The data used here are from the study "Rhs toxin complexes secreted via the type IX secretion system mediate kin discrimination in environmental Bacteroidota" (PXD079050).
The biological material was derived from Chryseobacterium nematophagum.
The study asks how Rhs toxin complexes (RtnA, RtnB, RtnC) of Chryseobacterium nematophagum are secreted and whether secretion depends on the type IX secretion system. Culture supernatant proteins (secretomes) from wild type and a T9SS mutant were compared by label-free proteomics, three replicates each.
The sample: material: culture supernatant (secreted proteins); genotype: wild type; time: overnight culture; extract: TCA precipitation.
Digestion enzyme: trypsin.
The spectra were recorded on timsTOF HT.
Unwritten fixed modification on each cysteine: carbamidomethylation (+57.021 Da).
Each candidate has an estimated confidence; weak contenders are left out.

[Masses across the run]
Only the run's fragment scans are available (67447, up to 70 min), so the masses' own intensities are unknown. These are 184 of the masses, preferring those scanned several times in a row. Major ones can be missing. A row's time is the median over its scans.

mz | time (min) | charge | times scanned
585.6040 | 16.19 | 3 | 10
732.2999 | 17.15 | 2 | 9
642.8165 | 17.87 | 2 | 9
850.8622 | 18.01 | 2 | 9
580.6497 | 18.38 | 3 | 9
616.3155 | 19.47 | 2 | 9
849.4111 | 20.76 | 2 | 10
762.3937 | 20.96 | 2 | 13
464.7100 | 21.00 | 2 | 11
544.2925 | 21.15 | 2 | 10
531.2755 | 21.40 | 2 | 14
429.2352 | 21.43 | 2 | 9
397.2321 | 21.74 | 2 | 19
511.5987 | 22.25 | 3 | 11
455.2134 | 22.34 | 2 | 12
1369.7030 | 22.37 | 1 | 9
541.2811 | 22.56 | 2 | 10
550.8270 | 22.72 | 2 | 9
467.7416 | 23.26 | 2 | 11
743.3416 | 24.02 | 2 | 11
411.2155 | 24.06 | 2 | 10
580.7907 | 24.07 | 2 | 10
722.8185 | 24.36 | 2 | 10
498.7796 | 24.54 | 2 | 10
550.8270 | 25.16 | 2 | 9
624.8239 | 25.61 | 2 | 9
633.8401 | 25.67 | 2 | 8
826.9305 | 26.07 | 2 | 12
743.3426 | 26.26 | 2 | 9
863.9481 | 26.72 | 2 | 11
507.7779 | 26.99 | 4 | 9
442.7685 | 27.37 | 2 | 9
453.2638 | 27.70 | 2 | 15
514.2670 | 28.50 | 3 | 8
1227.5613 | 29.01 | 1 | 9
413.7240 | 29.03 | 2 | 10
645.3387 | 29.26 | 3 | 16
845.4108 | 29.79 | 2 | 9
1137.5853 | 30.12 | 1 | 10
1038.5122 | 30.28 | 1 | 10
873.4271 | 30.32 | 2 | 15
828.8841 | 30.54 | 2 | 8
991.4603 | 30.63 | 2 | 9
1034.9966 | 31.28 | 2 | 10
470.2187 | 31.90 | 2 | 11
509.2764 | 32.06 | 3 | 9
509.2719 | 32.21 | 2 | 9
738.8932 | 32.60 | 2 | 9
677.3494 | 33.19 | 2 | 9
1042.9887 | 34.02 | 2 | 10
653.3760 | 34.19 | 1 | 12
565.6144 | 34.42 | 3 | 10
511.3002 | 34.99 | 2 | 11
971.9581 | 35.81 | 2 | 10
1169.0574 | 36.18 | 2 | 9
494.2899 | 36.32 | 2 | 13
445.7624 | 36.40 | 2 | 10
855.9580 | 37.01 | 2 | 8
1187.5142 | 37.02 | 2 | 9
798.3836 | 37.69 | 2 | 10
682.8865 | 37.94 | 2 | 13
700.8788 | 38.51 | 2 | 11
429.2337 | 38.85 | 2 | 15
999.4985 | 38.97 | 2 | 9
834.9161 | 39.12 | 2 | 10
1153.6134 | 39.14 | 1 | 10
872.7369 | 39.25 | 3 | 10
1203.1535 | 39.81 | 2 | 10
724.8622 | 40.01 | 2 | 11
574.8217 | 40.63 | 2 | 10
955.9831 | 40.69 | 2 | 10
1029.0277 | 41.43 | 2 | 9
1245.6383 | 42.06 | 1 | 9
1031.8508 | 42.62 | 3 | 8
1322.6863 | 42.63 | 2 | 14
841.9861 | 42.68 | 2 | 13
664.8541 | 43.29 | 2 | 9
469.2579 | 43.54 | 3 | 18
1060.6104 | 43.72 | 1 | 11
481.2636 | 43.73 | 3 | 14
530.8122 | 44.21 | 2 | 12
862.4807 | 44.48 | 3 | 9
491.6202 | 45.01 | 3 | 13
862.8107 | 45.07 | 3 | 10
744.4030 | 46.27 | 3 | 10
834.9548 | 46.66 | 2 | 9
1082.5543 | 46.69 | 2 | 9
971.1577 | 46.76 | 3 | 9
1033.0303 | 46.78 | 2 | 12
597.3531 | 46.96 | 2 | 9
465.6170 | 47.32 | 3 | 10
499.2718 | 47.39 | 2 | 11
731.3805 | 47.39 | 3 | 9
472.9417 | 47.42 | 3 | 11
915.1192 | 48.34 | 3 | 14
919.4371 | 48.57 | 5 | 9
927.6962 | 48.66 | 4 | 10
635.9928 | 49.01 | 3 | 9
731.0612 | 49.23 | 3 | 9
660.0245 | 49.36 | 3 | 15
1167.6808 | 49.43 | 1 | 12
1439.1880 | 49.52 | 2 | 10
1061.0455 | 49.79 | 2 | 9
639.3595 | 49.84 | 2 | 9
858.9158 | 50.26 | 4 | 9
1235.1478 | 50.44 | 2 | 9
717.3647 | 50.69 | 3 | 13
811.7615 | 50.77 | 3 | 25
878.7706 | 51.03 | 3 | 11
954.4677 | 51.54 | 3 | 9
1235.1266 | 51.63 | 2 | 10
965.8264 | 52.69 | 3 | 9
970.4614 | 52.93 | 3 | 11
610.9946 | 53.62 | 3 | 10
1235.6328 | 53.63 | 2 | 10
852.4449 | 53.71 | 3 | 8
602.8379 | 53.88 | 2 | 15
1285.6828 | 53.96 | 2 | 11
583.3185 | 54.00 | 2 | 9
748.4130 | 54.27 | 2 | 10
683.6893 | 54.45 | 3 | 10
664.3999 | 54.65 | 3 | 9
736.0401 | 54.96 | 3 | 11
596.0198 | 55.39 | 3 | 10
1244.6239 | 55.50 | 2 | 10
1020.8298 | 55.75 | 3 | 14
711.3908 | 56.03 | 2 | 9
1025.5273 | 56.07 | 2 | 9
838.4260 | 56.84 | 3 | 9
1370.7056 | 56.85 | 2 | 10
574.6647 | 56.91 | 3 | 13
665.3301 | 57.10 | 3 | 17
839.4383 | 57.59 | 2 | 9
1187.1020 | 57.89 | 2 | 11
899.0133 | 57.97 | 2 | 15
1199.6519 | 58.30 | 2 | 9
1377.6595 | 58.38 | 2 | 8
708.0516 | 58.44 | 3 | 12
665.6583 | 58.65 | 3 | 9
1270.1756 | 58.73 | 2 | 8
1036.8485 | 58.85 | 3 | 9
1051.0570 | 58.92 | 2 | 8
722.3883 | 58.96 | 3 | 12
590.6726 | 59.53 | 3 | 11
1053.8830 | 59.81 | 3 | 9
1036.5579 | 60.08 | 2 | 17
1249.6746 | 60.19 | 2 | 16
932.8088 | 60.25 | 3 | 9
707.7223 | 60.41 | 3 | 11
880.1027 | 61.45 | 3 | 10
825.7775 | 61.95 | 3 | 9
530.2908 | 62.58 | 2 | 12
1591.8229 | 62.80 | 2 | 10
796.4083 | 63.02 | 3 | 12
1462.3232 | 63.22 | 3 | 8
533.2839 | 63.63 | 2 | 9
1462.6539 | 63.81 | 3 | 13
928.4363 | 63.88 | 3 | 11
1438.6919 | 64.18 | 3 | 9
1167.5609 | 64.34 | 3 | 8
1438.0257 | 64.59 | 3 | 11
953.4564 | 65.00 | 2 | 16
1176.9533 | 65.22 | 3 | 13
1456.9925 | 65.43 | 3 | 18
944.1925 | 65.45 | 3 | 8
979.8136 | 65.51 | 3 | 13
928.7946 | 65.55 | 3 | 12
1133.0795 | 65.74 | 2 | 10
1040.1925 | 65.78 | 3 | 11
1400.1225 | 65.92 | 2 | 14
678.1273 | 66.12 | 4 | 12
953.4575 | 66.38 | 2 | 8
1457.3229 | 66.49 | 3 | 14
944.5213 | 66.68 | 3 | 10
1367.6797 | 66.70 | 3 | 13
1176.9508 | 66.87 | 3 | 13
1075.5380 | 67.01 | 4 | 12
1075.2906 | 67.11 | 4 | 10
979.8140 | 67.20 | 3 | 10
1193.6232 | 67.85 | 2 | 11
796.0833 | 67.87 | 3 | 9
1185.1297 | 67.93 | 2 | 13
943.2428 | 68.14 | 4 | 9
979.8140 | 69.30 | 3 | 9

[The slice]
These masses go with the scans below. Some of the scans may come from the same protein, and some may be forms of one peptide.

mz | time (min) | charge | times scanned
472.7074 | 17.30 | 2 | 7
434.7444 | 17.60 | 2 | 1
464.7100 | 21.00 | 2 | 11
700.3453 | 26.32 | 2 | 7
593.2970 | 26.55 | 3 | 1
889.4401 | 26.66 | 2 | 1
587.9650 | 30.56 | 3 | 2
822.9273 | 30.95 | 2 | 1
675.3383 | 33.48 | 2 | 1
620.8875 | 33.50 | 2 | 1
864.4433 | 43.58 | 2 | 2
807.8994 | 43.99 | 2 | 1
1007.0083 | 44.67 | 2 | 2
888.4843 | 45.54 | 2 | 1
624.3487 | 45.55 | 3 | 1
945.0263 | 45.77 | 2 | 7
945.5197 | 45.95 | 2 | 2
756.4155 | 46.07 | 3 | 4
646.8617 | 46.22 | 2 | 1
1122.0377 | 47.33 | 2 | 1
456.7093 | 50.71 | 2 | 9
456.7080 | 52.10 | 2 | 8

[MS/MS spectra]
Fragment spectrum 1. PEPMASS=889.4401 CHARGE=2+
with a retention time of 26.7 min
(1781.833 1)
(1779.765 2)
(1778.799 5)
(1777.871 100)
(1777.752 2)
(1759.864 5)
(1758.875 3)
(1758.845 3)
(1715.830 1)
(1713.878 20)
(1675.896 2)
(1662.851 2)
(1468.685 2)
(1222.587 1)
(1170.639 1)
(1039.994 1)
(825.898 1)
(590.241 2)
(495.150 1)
Match: DMM[+15.9949]TISSKETLKSYK [0.50] / DM[+15.9949]MTISSKETLKSYK [0.40]
These differ only in where the modification sits.
Peaks accounted for, assuming the first: 1170.639 is y10; 1662.851 is y14; 495.150 is b4; 1468.685 is b13; 590.241 is b5-18; 1777.871 is p

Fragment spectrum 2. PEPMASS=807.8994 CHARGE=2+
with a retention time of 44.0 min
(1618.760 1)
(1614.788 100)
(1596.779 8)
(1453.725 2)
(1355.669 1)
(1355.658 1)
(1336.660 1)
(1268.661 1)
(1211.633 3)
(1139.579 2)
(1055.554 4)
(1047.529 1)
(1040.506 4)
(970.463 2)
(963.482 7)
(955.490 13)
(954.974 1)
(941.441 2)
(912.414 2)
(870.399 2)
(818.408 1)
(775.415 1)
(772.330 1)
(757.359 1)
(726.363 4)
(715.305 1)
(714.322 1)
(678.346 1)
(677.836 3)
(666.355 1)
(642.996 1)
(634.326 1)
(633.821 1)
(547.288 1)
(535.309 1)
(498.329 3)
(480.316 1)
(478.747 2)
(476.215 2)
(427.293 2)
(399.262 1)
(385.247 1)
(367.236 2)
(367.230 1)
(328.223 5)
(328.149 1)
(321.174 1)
Match: YPSQVKDMMTISSK [0.90]
Peaks accounted for: 321.174 is y3; 535.309 is y5; 666.355 is y6; 912.414 is y8; 1040.506 is y9; 1139.579 is y10; 634.326 is y11(2+); 677.836 is y12(2+); 726.363 is y13(2+); 476.215 is b4; 818.408 is b7; 1336.660 is y12-18; 1614.788 is p

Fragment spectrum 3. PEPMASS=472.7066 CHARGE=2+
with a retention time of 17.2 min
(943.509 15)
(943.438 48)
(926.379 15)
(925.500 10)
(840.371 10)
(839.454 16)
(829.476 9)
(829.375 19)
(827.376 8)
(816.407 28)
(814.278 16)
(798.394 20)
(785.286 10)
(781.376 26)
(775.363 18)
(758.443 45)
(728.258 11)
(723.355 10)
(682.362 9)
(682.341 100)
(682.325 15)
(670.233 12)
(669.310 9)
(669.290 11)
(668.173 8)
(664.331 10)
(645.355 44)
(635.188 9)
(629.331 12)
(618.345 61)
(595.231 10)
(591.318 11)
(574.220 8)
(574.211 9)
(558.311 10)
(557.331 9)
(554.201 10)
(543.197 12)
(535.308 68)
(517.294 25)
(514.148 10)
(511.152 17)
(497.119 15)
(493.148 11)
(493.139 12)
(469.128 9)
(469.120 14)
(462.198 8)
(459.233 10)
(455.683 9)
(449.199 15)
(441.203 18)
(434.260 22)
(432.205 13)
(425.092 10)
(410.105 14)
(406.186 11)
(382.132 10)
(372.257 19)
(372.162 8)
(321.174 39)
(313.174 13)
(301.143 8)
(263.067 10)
Match: DM[+15.9949]M[+15.9949]TISSK [0.99]
Peaks accounted for: 321.174 is y3; 434.260 is y4; 535.308 is y5; 682.341 is y6; 829.375 is y7; 263.067 is b2; 410.105 is b3; 511.152 is b4; 517.294 is y5-18; 618.345 is y6-64; 664.331 is y6-18; 406.186 is y7-18(2+); 493.139 is b4-18

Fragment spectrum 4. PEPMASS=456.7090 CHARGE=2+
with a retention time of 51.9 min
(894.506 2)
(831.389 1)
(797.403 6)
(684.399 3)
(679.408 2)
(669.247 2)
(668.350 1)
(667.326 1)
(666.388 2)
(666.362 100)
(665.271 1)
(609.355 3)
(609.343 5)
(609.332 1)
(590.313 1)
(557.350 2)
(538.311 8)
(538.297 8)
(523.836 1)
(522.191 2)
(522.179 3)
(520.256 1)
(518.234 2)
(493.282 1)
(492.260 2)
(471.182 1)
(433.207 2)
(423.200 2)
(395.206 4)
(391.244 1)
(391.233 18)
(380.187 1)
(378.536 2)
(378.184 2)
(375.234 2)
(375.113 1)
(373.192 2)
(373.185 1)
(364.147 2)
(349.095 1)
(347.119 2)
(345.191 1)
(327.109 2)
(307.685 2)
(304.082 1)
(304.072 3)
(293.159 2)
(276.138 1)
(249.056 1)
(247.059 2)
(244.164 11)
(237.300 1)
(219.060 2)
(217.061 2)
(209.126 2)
Match: DMMTISSK [0.30]
Peaks accounted for: 666.362 is y6; 797.403 is y7

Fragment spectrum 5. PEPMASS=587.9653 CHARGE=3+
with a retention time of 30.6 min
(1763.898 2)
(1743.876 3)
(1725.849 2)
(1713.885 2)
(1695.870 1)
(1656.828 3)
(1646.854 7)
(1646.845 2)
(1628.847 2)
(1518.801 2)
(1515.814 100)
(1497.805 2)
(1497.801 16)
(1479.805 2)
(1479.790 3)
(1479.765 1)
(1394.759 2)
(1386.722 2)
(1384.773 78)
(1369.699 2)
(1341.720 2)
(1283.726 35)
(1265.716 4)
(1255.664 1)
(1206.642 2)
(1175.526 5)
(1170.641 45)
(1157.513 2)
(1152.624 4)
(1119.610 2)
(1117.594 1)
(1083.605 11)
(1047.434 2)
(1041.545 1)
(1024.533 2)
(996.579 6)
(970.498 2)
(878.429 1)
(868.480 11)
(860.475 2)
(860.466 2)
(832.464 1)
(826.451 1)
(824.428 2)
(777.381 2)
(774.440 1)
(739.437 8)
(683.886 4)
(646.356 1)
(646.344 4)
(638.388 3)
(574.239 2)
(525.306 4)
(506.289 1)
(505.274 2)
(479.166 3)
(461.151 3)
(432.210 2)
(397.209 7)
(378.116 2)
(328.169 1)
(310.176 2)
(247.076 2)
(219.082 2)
Match: DMMTISSKETLKSYK [0.99]
Peaks accounted for: 310.176 is y2; 397.209 is y3; 525.306 is y4; 638.388 is y5; 739.437 is y6; 868.480 is y7; 996.579 is y8; 1083.605 is y9; 1170.641 is y10; 1283.726 is y11; 1384.773 is y12; 1515.814 is y13; 1646.845 is y14; 247.076 is b2; 378.116 is b3; 479.166 is b4; 1152.624 is y10-18; 1265.716 is y11-18; 683.886 is y12-18(2+); 1497.801 is y13-18; 1628.847 is y14-18; 461.151 is b4-18; 574.239 is b5-18; 219.082 is a2; 432.210 is internal SSKE

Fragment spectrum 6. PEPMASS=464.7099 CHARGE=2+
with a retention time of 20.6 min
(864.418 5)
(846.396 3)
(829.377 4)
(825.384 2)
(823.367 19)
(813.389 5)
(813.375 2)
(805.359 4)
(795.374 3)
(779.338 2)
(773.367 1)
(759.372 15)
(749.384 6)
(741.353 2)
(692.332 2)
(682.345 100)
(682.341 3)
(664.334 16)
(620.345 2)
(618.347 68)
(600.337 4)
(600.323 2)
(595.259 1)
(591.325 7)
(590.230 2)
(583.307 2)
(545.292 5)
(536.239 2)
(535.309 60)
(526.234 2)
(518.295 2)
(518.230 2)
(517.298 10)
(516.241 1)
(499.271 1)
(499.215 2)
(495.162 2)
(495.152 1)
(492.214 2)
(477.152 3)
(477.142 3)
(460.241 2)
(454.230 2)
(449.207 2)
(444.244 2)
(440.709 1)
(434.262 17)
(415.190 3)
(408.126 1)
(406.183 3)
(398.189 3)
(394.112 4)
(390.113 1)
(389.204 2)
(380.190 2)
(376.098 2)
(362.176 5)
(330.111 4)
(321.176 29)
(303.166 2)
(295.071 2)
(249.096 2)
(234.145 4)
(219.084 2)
Relative to scan 3, the neutral mass is about 15.99 Da lighter. The peaks in common include scan 3's y3, y4, y5 and y6. Moved by the same mass: that scan's b3 to 394.112, b4 to 495.162, y7 to 813.389.
Match: DMM[+15.9949]TISSK [0.99]
Peaks accounted for: 234.145 is y2; 321.176 is y3; 434.262 is y4; 535.309 is y5; 682.345 is y6; 813.389 is y7; 394.112 is b3; 495.162 is b4; 303.166 is y3-18; 517.298 is y5-18; 618.347 is y6-64; 664.334 is y6-18; 749.384 is y7-64; 795.374 is y7-18; 398.189 is y7-18(2+); 330.111 is b3-64; 376.098 is b3-18; 477.152 is b4-18; 590.230 is b5-18; 219.084 is a2; 362.176 is internal M[+15.9949]TI; 389.204 is internal TISS; 449.207 is internal M[+15.9949]TIS

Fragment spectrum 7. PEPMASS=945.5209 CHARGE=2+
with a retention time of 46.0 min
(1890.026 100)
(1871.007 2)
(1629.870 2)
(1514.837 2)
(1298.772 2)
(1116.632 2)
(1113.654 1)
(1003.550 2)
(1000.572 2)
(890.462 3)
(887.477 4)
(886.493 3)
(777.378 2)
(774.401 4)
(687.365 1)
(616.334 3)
Match: IFDESGKLILSAPLGSN[+0.9840]K [0.90]
Peaks accounted for: 616.334 is y6; 687.365 is y7; 774.401 is y8; 887.477 is y9; 1000.572 is y10; 1113.654 is y11; 1298.772 is y13; 1514.837 is y15; 1629.870 is y16; 777.378 is b7; 890.462 is b8; 1003.550 is b9; 1116.632 is b10; 1890.026 is p

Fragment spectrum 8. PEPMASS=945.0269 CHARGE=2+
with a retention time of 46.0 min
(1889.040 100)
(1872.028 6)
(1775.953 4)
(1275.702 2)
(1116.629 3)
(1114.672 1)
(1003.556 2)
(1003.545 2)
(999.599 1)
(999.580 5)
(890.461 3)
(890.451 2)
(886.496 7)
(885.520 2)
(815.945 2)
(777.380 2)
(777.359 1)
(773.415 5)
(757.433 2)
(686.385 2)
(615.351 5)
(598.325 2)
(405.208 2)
Compared with scan 7, this peptide measures about 0.99 Da lighter. The peaks in common include scan 7's b7, b8, b9 and b10. Shifted by that mass: that scan's y6 to 615.351, y7 to 686.385, y8 to 773.415, y9 to 886.496, y10 to 999.580.
Match: IFDESGKLILSAPLGSNK [0.99]
Peaks accounted for: 405.208 is y4; 615.351 is y6; 686.385 is y7; 773.415 is y8; 886.496 is y9; 999.580 is y10; 757.433 is y15(2+); 1775.953 is y17; 777.380 is b7; 890.461 is b8; 1003.545 is b9; 1116.629 is b10; 598.325 is y6-17; 1889.040 is p

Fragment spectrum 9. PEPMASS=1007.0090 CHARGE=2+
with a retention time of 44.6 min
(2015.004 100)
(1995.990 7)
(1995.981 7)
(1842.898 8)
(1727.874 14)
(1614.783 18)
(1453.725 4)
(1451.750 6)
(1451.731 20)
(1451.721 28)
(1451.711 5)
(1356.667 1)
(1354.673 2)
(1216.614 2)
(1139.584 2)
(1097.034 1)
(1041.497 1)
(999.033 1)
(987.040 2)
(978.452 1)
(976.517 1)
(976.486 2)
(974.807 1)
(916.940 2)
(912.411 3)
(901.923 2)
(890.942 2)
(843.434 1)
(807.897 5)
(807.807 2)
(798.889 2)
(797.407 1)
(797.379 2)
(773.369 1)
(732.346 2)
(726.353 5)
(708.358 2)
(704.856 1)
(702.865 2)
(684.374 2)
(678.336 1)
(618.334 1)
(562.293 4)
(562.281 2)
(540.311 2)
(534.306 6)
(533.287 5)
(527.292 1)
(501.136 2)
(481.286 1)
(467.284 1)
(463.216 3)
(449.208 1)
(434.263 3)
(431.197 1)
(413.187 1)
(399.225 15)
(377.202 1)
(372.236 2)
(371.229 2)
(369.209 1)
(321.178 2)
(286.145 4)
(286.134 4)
Against scan 2, this peptide measures about 398.22 Da heavier. The peaks in common include that scan's y3, y8, y10 and y13(2+). Moved by the same mass: scan 2's b7 to 1216.614 (b11 here).
Match: AVDIYPSQVKDMMTISSK [0.99]
Peaks accounted for: 321.178 is y3; 434.263 is y4; 797.379 is y7; 912.411 is y8; 1139.584 is y10; 1354.673 is y12; 1451.721 is y13; 726.353 is y13(2+); 1614.783 is y14; 807.897 is y14(2+); 1727.874 is y15; 1842.898 is y16; 286.145 is b3; 399.225 is b4; 562.293 is b5; 1216.614 is b11; 798.889 is y14-18(2+); 371.229 is a4; 540.311 is internal PSQVK

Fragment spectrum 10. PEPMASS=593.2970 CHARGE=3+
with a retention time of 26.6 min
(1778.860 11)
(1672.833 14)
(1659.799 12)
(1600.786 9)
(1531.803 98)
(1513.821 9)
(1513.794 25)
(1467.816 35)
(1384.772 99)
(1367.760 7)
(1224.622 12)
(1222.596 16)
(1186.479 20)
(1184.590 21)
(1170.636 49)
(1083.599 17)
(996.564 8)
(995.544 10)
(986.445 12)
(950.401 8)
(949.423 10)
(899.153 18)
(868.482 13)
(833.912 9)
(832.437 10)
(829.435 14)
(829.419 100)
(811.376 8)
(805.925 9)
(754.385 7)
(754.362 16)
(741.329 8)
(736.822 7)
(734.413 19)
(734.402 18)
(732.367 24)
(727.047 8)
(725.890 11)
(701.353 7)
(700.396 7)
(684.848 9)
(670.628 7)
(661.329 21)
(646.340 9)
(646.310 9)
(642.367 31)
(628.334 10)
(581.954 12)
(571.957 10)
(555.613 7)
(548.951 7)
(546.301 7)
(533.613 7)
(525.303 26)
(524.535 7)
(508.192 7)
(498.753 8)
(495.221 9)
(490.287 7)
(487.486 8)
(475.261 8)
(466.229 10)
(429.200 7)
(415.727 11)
Compared with scan 5, this peptide measures about 16.00 Da heavier. Recurring here: scan 5's y4, y7, y8, y9, y10 and y12. Shifted by that mass: that scan's y13 to 1531.803.
Match: DMM[+15.9949]TISSKETLKSYK [0.65] / DM[+15.9949]MTISSKETLKSYK [0.30]
These differ only in where the modification sits.
Peaks accounted for, assuming the first: 525.303 is y4; 868.482 is y7; 996.564 is y8; 1083.599 is y9; 1170.636 is y10; 642.367 is y11(2+); 1384.772 is y12; 1531.803 is y13; 1367.760 is y12-17; 1513.794 is y13-18

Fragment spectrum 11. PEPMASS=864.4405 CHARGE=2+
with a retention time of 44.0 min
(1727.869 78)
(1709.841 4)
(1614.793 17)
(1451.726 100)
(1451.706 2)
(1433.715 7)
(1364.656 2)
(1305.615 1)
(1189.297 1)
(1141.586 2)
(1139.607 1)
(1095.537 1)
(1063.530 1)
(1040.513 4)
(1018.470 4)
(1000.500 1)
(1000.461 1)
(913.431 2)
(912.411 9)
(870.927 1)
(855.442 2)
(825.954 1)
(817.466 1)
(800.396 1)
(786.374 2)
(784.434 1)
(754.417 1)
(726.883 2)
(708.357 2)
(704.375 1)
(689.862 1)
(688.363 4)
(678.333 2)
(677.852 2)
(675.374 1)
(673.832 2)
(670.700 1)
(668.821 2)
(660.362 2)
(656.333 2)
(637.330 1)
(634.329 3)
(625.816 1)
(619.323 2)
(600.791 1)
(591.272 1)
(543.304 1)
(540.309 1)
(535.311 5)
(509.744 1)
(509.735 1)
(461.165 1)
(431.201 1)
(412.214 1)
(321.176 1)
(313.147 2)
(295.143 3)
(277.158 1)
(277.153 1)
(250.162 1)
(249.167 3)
Compared with scan 2, the neutral mass is about 113.08 Da heavier. The peaks in common include that scan's y3, y5, y8, y9, y11(2+) and y12(2+).
Match: IYPSQVKDMMTISSK [0.99]
Peaks accounted for: 321.176 is y3; 535.311 is y5; 912.411 is y8; 1040.513 is y9; 634.329 is y11(2+); 677.852 is y12(2+); 1451.726 is y13; 1614.793 is y14; 277.153 is b2; 688.363 is b6; 625.816 is y11-17(2+); 668.821 is y12-18(2+); 1433.715 is y13-18; 855.442 is p-18(2+); 1727.869 is p

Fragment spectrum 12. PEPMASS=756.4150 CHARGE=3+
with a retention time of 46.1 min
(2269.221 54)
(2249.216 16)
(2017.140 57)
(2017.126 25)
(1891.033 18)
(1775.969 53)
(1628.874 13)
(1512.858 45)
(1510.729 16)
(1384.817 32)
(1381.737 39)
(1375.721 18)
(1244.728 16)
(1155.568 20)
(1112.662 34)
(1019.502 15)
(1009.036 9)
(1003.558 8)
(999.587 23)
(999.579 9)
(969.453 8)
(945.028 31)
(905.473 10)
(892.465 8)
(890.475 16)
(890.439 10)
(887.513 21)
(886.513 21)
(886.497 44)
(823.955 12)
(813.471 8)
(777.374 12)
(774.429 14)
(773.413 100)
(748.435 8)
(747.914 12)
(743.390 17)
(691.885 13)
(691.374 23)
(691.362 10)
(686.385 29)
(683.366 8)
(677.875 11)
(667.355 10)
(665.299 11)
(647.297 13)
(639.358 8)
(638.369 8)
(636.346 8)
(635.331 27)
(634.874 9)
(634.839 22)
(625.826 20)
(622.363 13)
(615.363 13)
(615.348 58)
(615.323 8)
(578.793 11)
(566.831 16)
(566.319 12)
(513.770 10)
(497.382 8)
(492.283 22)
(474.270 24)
Against scan 8, this peptide measures about 378.18 Da heavier. Shared peaks include that scan's y6, y7, y8, y9, y10 and y17. Moved by the same mass: scan 8's b7 to 1155.568 (b10 here), b9 to 1381.737 (b12 here).
Match: SYKIFDESGKLILSAPLGSNK [0.99]
Peaks accounted for: 615.348 is y6; 686.385 is y7; 773.413 is y8; 886.497 is y9; 999.587 is y10; 1112.662 is y11; 1384.817 is y14; 1628.874 is y16; 1775.969 is y17; 945.028 is y18(2+); 2017.126 is y19; 492.283 is b4; 639.358 is b5; 1155.568 is b10; 634.839 is b11(2+); 1381.737 is b12; 691.374 is b12(2+); 747.914 is b13(2+); 748.435 is y15-18(2+); 474.270 is b4-18; 625.826 is b11-18(2+)

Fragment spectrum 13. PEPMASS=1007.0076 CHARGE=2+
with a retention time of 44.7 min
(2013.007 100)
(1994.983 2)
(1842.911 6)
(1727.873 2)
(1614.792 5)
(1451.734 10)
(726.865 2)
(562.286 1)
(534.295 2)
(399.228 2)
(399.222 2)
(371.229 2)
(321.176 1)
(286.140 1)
Same precursor as scan 9 and at about the same time. Shared peaks include that scan's b3, b4, b5, y3, y13, y14, y15 and y16.
Match: AVDIYPSQVKDMMTISSK [0.90]
Peaks accounted for: 321.176 is y3; 1451.734 is y13; 1614.792 is y14; 1727.873 is y15; 1842.911 is y16; 286.140 is b3; 399.222 is b4; 562.286 is b5; 371.229 is a4; 534.295 is a5; 2013.007 is p

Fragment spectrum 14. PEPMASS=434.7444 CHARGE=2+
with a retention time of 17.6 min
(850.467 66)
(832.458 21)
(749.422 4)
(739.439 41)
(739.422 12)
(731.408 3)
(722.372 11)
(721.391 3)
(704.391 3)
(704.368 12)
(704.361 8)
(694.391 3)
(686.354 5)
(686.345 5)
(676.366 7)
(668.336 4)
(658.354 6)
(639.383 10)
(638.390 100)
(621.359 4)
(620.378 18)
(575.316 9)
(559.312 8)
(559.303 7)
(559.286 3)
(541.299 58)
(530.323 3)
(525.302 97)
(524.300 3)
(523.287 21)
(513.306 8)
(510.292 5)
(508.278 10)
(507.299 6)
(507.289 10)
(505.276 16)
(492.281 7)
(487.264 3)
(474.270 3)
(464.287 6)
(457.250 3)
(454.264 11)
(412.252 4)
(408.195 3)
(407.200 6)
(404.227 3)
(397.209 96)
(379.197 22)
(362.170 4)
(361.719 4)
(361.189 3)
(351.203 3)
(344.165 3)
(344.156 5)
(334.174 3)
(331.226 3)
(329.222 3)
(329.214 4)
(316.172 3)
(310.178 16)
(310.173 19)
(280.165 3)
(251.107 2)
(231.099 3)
Relative to scan 5, the neutral mass is about 893.40 Da lighter. Shared peaks include that scan's y2, y3, y4, y5 and y6.
Match: ETLKSYK [0.99]
Peaks accounted for: 310.178 is y2; 397.209 is y3; 525.302 is y4; 638.390 is y5; 739.439 is y6; 231.099 is b2; 559.312 is b5; 722.372 is b6; 379.197 is y3-18; 507.289 is y4-18; 508.278 is y4-17; 620.378 is y5-18; 621.359 is y5-17; 454.264 is b4-18; 541.299 is b5-18; 704.361 is b6-18; 329.222 is internal LKS; 492.281 is internal LKSY

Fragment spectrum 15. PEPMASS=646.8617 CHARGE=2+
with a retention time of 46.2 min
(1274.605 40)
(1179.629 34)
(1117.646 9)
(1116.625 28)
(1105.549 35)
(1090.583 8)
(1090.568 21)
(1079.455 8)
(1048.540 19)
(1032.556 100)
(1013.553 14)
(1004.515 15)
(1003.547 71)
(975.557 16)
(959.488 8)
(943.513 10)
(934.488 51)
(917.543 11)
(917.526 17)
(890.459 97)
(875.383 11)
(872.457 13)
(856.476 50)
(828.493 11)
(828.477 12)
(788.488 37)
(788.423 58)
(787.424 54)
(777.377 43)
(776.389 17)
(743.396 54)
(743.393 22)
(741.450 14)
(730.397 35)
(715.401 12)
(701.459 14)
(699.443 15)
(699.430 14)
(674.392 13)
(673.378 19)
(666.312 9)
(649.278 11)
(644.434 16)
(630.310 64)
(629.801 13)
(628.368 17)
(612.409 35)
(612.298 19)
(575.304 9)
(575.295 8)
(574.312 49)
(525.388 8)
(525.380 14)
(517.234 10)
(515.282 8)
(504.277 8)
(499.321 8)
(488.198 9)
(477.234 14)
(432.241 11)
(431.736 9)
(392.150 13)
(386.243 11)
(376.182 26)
Compared with scan 8, this peptide measures about 596.33 Da lighter. Recurring here: scan 8's b7, b8, b9 and b10. Shifted by that mass: scan 8's y17 to 1179.629 (y11 here).
Match: IFDESGKLILSA [0.99]
Peaks accounted for: 644.434 is y6; 701.459 is y7; 788.488 is y8; 917.526 is y9; 1032.556 is y10; 1179.629 is y11; 376.182 is b3; 649.278 is b6; 777.377 is b7; 890.459 is b8; 1003.547 is b9; 1116.625 is b10; 872.457 is b8-18

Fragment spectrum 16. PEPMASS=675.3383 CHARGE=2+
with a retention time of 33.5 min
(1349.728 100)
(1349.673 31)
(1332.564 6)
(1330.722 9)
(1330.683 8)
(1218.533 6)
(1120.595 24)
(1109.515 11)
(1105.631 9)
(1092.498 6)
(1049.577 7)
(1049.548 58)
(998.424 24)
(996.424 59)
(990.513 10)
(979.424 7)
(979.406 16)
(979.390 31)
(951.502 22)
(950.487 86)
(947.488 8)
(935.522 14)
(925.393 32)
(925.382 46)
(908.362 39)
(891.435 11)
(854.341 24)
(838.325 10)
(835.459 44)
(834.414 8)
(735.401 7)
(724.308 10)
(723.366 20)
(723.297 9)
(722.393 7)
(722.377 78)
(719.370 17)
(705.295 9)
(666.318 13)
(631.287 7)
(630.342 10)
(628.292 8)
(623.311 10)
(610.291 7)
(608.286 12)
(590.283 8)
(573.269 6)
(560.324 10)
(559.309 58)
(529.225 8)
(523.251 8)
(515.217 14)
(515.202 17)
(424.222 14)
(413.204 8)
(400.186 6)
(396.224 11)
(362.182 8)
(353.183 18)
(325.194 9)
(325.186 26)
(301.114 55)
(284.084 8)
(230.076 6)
Match: NDAVDIYPSQ[+0.9840]VK [0.90]
Peaks accounted for: 559.309 is y5; 722.377 is y6; 835.459 is y7; 950.487 is y8; 1049.548 is y9; 1120.595 is y10; 230.076 is b2; 301.114 is b3; 400.186 is b4; 515.217 is b5; 628.292 is b6; 353.183 is y6-17(2+); 284.084 is b3-17; 610.291 is b6-18; 666.318 is p-18(2+); 1349.673 is p; 413.204 is internal PSQ[+0.9840]V

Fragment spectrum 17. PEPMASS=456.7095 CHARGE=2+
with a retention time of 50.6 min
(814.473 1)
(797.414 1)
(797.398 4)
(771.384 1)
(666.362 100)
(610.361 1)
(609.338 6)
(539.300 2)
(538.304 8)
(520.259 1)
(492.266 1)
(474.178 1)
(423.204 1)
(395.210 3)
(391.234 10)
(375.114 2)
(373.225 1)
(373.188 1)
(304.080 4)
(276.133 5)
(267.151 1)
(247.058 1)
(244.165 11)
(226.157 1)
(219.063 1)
Match: DMMTISSK [0.45]
Peaks accounted for: 666.362 is y6; 797.398 is y7

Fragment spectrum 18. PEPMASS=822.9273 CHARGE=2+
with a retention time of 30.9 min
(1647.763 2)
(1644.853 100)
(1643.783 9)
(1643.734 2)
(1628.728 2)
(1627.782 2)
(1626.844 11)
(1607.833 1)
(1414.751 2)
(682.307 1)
Match: ETLKSYKIFDESGK [0.60]
Peaks accounted for: 682.307 is y6; 1414.751 is y12; 1644.853 is p

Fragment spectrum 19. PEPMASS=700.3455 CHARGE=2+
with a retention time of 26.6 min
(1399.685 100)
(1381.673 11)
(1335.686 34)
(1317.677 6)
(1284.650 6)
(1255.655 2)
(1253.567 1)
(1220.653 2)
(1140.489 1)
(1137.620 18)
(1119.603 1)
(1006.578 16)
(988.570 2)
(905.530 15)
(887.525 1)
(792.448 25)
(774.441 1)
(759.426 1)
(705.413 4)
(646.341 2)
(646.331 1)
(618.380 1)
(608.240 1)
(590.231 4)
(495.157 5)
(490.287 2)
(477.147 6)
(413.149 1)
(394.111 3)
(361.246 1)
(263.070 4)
Compared with scan 3, the neutral mass is about 455.28 Da heavier. Shared peaks include that scan's b2. Shifted by that mass: scan 3's y6 to 1137.620 (y10 here), y7 to 1284.650 (y11 here).
Match: DM[+15.9949]MTISSKETLK [0.99]
Peaks accounted for: 361.246 is y3; 490.287 is y4; 618.380 is y5; 705.413 is y6; 792.448 is y7; 905.530 is y8; 1006.578 is y9; 1137.620 is y10; 1284.650 is y11; 263.070 is b2; 394.111 is b3; 495.157 is b4; 608.240 is b5; 1140.489 is b10; 1253.567 is b11; 774.441 is y7-18; 887.525 is y8-18; 988.570 is y9-18; 1119.603 is y10-18; 1220.653 is y11-64; 477.147 is b4-18; 590.231 is b5-18; 1399.685 is p

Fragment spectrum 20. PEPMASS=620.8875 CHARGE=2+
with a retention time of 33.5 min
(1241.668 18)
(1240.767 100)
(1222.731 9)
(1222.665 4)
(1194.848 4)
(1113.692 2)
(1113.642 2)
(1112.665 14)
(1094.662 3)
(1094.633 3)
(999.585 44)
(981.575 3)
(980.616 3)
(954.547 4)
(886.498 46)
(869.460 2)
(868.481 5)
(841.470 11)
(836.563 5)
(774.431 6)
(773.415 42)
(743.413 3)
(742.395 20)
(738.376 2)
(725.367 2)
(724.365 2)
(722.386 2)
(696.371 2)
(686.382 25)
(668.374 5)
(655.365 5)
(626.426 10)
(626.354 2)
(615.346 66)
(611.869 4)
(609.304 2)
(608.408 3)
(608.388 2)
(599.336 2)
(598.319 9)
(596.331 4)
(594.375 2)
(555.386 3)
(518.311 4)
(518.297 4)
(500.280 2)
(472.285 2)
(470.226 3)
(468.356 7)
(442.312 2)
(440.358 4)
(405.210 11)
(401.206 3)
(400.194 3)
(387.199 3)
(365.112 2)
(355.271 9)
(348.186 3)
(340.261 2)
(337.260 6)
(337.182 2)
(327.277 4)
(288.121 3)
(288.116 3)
Against scan 8, this peptide measures about 648.28 Da lighter. Shared peaks include that scan's y4, y6, y7, y8, y9 and y10. Shifted by that mass: that scan's b9 to 355.271 (b3 here), b10 to 468.356 (b4 here).
Match: KLILSAPLGSNK [0.99]
Peaks accounted for: 348.186 is y3; 405.210 is y4; 518.297 is y5; 615.346 is y6; 686.382 is y7; 773.415 is y8; 886.498 is y9; 999.585 is y10; 1112.665 is y11; 355.271 is b3; 468.356 is b4; 555.386 is b5; 626.426 is b6; 836.563 is b8; 980.616 is b10; 1094.662 is b11; 387.199 is y4-18; 500.280 is y5-18; 598.319 is y6-17; 668.374 is y7-18; 868.481 is y9-18; 981.575 is y10-18; 337.260 is b3-18; 608.408 is b6-18; 327.277 is a3; 440.358 is a4; 1240.767 is p; 340.261 is internal LIL

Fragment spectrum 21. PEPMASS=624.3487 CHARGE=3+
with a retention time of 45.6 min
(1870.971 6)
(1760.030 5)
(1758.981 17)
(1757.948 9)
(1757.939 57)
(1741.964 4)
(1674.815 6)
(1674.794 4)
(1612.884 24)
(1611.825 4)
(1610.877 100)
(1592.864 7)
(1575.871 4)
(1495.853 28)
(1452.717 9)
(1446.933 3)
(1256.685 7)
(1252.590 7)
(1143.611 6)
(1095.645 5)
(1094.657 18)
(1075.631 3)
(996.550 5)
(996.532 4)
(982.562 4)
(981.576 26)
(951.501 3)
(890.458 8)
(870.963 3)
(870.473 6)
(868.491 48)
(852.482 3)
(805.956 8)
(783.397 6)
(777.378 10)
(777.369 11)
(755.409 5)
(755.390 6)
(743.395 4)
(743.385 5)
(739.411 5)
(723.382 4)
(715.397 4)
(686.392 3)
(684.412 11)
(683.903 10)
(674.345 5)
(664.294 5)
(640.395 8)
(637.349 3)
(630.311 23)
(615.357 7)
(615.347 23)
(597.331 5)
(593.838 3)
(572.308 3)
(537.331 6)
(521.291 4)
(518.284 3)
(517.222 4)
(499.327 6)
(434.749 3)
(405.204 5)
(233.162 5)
Relative to scan 8, the neutral mass is about 18.01 Da lighter. Shared peaks include scan 8's b7, b8, y4, y6 and y7. Moved by the same mass: that scan's y8 to 755.409, y9 to 868.491, y10 to 981.576, y17 to 1757.939.
Match: IFDESGKLILS[-18.0106]APLGSNK [0.90]
Peaks accounted for: 405.204 is y4; 518.284 is y5; 615.347 is y6; 686.392 is y7; 755.409 is y8; 868.491 is y9; 434.749 is y9(2+); 981.576 is y10; 1094.657 is y11; 640.395 is y13(2+); 683.903 is y14(2+); 1495.853 is y15; 1757.939 is y17; 777.378 is b7; 890.458 is b8; 1256.685 is b12; 1610.877 is b16; 805.956 is b16(2+); 597.331 is y6-18; 739.411 is y15-18(2+); 870.473 is y17-18(2+); 870.963 is y17-17(2+); 1592.864 is b16-18; 233.162 is a2

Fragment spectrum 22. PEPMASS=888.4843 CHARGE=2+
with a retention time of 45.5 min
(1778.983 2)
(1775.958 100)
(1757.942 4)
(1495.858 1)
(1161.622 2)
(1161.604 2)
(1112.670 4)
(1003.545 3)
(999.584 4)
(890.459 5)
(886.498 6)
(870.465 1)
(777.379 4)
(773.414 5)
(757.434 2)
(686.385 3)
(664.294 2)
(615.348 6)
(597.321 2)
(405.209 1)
Compared with scan 8, the neutral mass is about 113.09 Da lighter. Shared peaks include scan 8's y4, y6, y7, y8, y9, y10 and y15(2+). Moved by the same mass: that scan's b7 to 664.294 (b6 here), b8 to 777.379 (b7 here), b9 to 890.459 (b8 here), b10 to 1003.545 (b9 here).
Match: FDESGKLILSAPLGSNK [0.99]
Peaks accounted for: 405.209 is y4; 615.348 is y6; 686.385 is y7; 773.414 is y8; 886.498 is y9; 999.584 is y10; 1112.670 is y11; 757.434 is y15(2+); 664.294 is b6; 777.379 is b7; 890.459 is b8; 1003.545 is b9; 1161.622 is b11; 1495.858 is y15-18; 1775.958 is p

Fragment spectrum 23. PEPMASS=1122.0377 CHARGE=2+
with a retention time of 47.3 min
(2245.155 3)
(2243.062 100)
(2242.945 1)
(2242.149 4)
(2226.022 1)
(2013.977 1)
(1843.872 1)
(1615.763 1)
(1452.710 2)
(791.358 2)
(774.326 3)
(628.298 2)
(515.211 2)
Relative to scan 16, the neutral mass is about 893.40 Da heavier. The peaks in common include scan 16's b5 and b6. Shifted by that mass: scan 16's y5 to 1452.710 (y13 here), y6 to 1615.763 (y14 here), y8 to 1843.872 (y16 here), y10 to 2013.977 (y18 here).
Match: NDAVDIYPSQ[+0.9840]VKDMMTISSK [0.75]
Peaks accounted for: 1452.710 is y13; 1615.763 is y14; 1843.872 is y16; 2013.977 is y18; 515.211 is b5; 628.298 is b6; 791.358 is b7; 774.326 is b7-17; 2243.062 is p

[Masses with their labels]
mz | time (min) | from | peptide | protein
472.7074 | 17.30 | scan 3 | DM[+15.9949]M[+15.9949]TISSK | T9SS C-terminal target domain-containing protein (A0A3M7L5X6)
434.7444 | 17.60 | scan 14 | ETLKSYK | T9SS C-terminal target domain-containing protein (A0A3M7L5X6)
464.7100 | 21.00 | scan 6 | DMM[+15.9949]TISSK | T9SS C-terminal target domain-containing protein (A0A3M7L5X6)
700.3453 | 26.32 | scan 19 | DM[+15.9949]MTISSKETLK | T9SS C-terminal target domain-containing protein (A0A3M7L5X6)
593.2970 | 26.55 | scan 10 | DMM[+15.9949]TISSKETLKSYK (site uncertain) | T9SS C-terminal target domain-containing protein (A0A3M7L5X6)
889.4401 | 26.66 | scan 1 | DMM[+15.9949]TISSKETLKSYK (site uncertain) | T9SS C-terminal target domain-containing protein (A0A3M7L5X6)
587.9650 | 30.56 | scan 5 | DMMTISSKETLKSYK | T9SS C-terminal target domain-containing protein (A0A3M7L5X6)
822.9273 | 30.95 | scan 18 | ETLKSYKIFDESGK (uncertain) | T9SS C-terminal target domain-containing protein (A0A3M7L5X6), if the peptide is right
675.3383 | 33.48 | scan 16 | NDAVDIYPSQ[+0.9840]VK | T9SS C-terminal target domain-containing protein (A0A3M7L5X6)
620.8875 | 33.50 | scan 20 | KLILSAPLGSNK | T9SS C-terminal target domain-containing protein (A0A3M7L5X6)
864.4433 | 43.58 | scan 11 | IYPSQVKDMMTISSK | T9SS C-terminal target domain-containing protein (A0A3M7L5X6)
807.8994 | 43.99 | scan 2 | YPSQVKDMMTISSK | T9SS C-terminal target domain-containing protein (A0A3M7L5X6)
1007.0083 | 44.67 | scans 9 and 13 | AVDIYPSQVKDMMTISSK | T9SS C-terminal target domain-containing protein (A0A3M7L5X6)
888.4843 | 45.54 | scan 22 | FDESGKLILSAPLGSNK | T9SS C-terminal target domain-containing protein (A0A3M7L5X6)
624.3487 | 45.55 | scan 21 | IFDESGKLILS[-18.0106]APLGSNK | T9SS C-terminal target domain-containing protein (A0A3M7L5X6)
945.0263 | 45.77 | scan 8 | IFDESGKLILSAPLGSNK | T9SS C-terminal target domain-containing protein (A0A3M7L5X6)
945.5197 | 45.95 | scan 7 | IFDESGKLILSAPLGSN[+0.9840]K | T9SS C-terminal target domain-containing protein (A0A3M7L5X6)
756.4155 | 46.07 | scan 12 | SYKIFDESGKLILSAPLGSNK | T9SS C-terminal target domain-containing protein (A0A3M7L5X6)
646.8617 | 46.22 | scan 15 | IFDESGKLILSA | T9SS C-terminal target domain-containing protein (A0A3M7L5X6)
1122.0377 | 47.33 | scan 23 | NDAVDIYPSQ[+0.9840]VKDMMTISSK (uncertain) | T9SS C-terminal target domain-containing protein (A0A3M7L5X6), if the peptide is right
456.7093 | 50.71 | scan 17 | DMMTISSK (only a guess) | T9SS C-terminal target domain-containing protein (A0A3M7L5X6), if the peptide is right
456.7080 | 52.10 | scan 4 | DMMTISSK (only a guess) | T9SS C-terminal target domain-containing protein (A0A3M7L5X6), if the peptide is right

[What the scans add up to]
- Scans 1, 2, 3, 5, 6, 7, 8, 9, 10, 11, 12, 13, 14, 15, 16, 19, 20, 21 and 22: 13 peptides of T9SS C-terminal target domain-containing protein (D1632_17685, A0A3M7L5X6). These scans cover residues 203-247 of its 278 residues. Scans 4, 17, 18 and 23 may belong here too.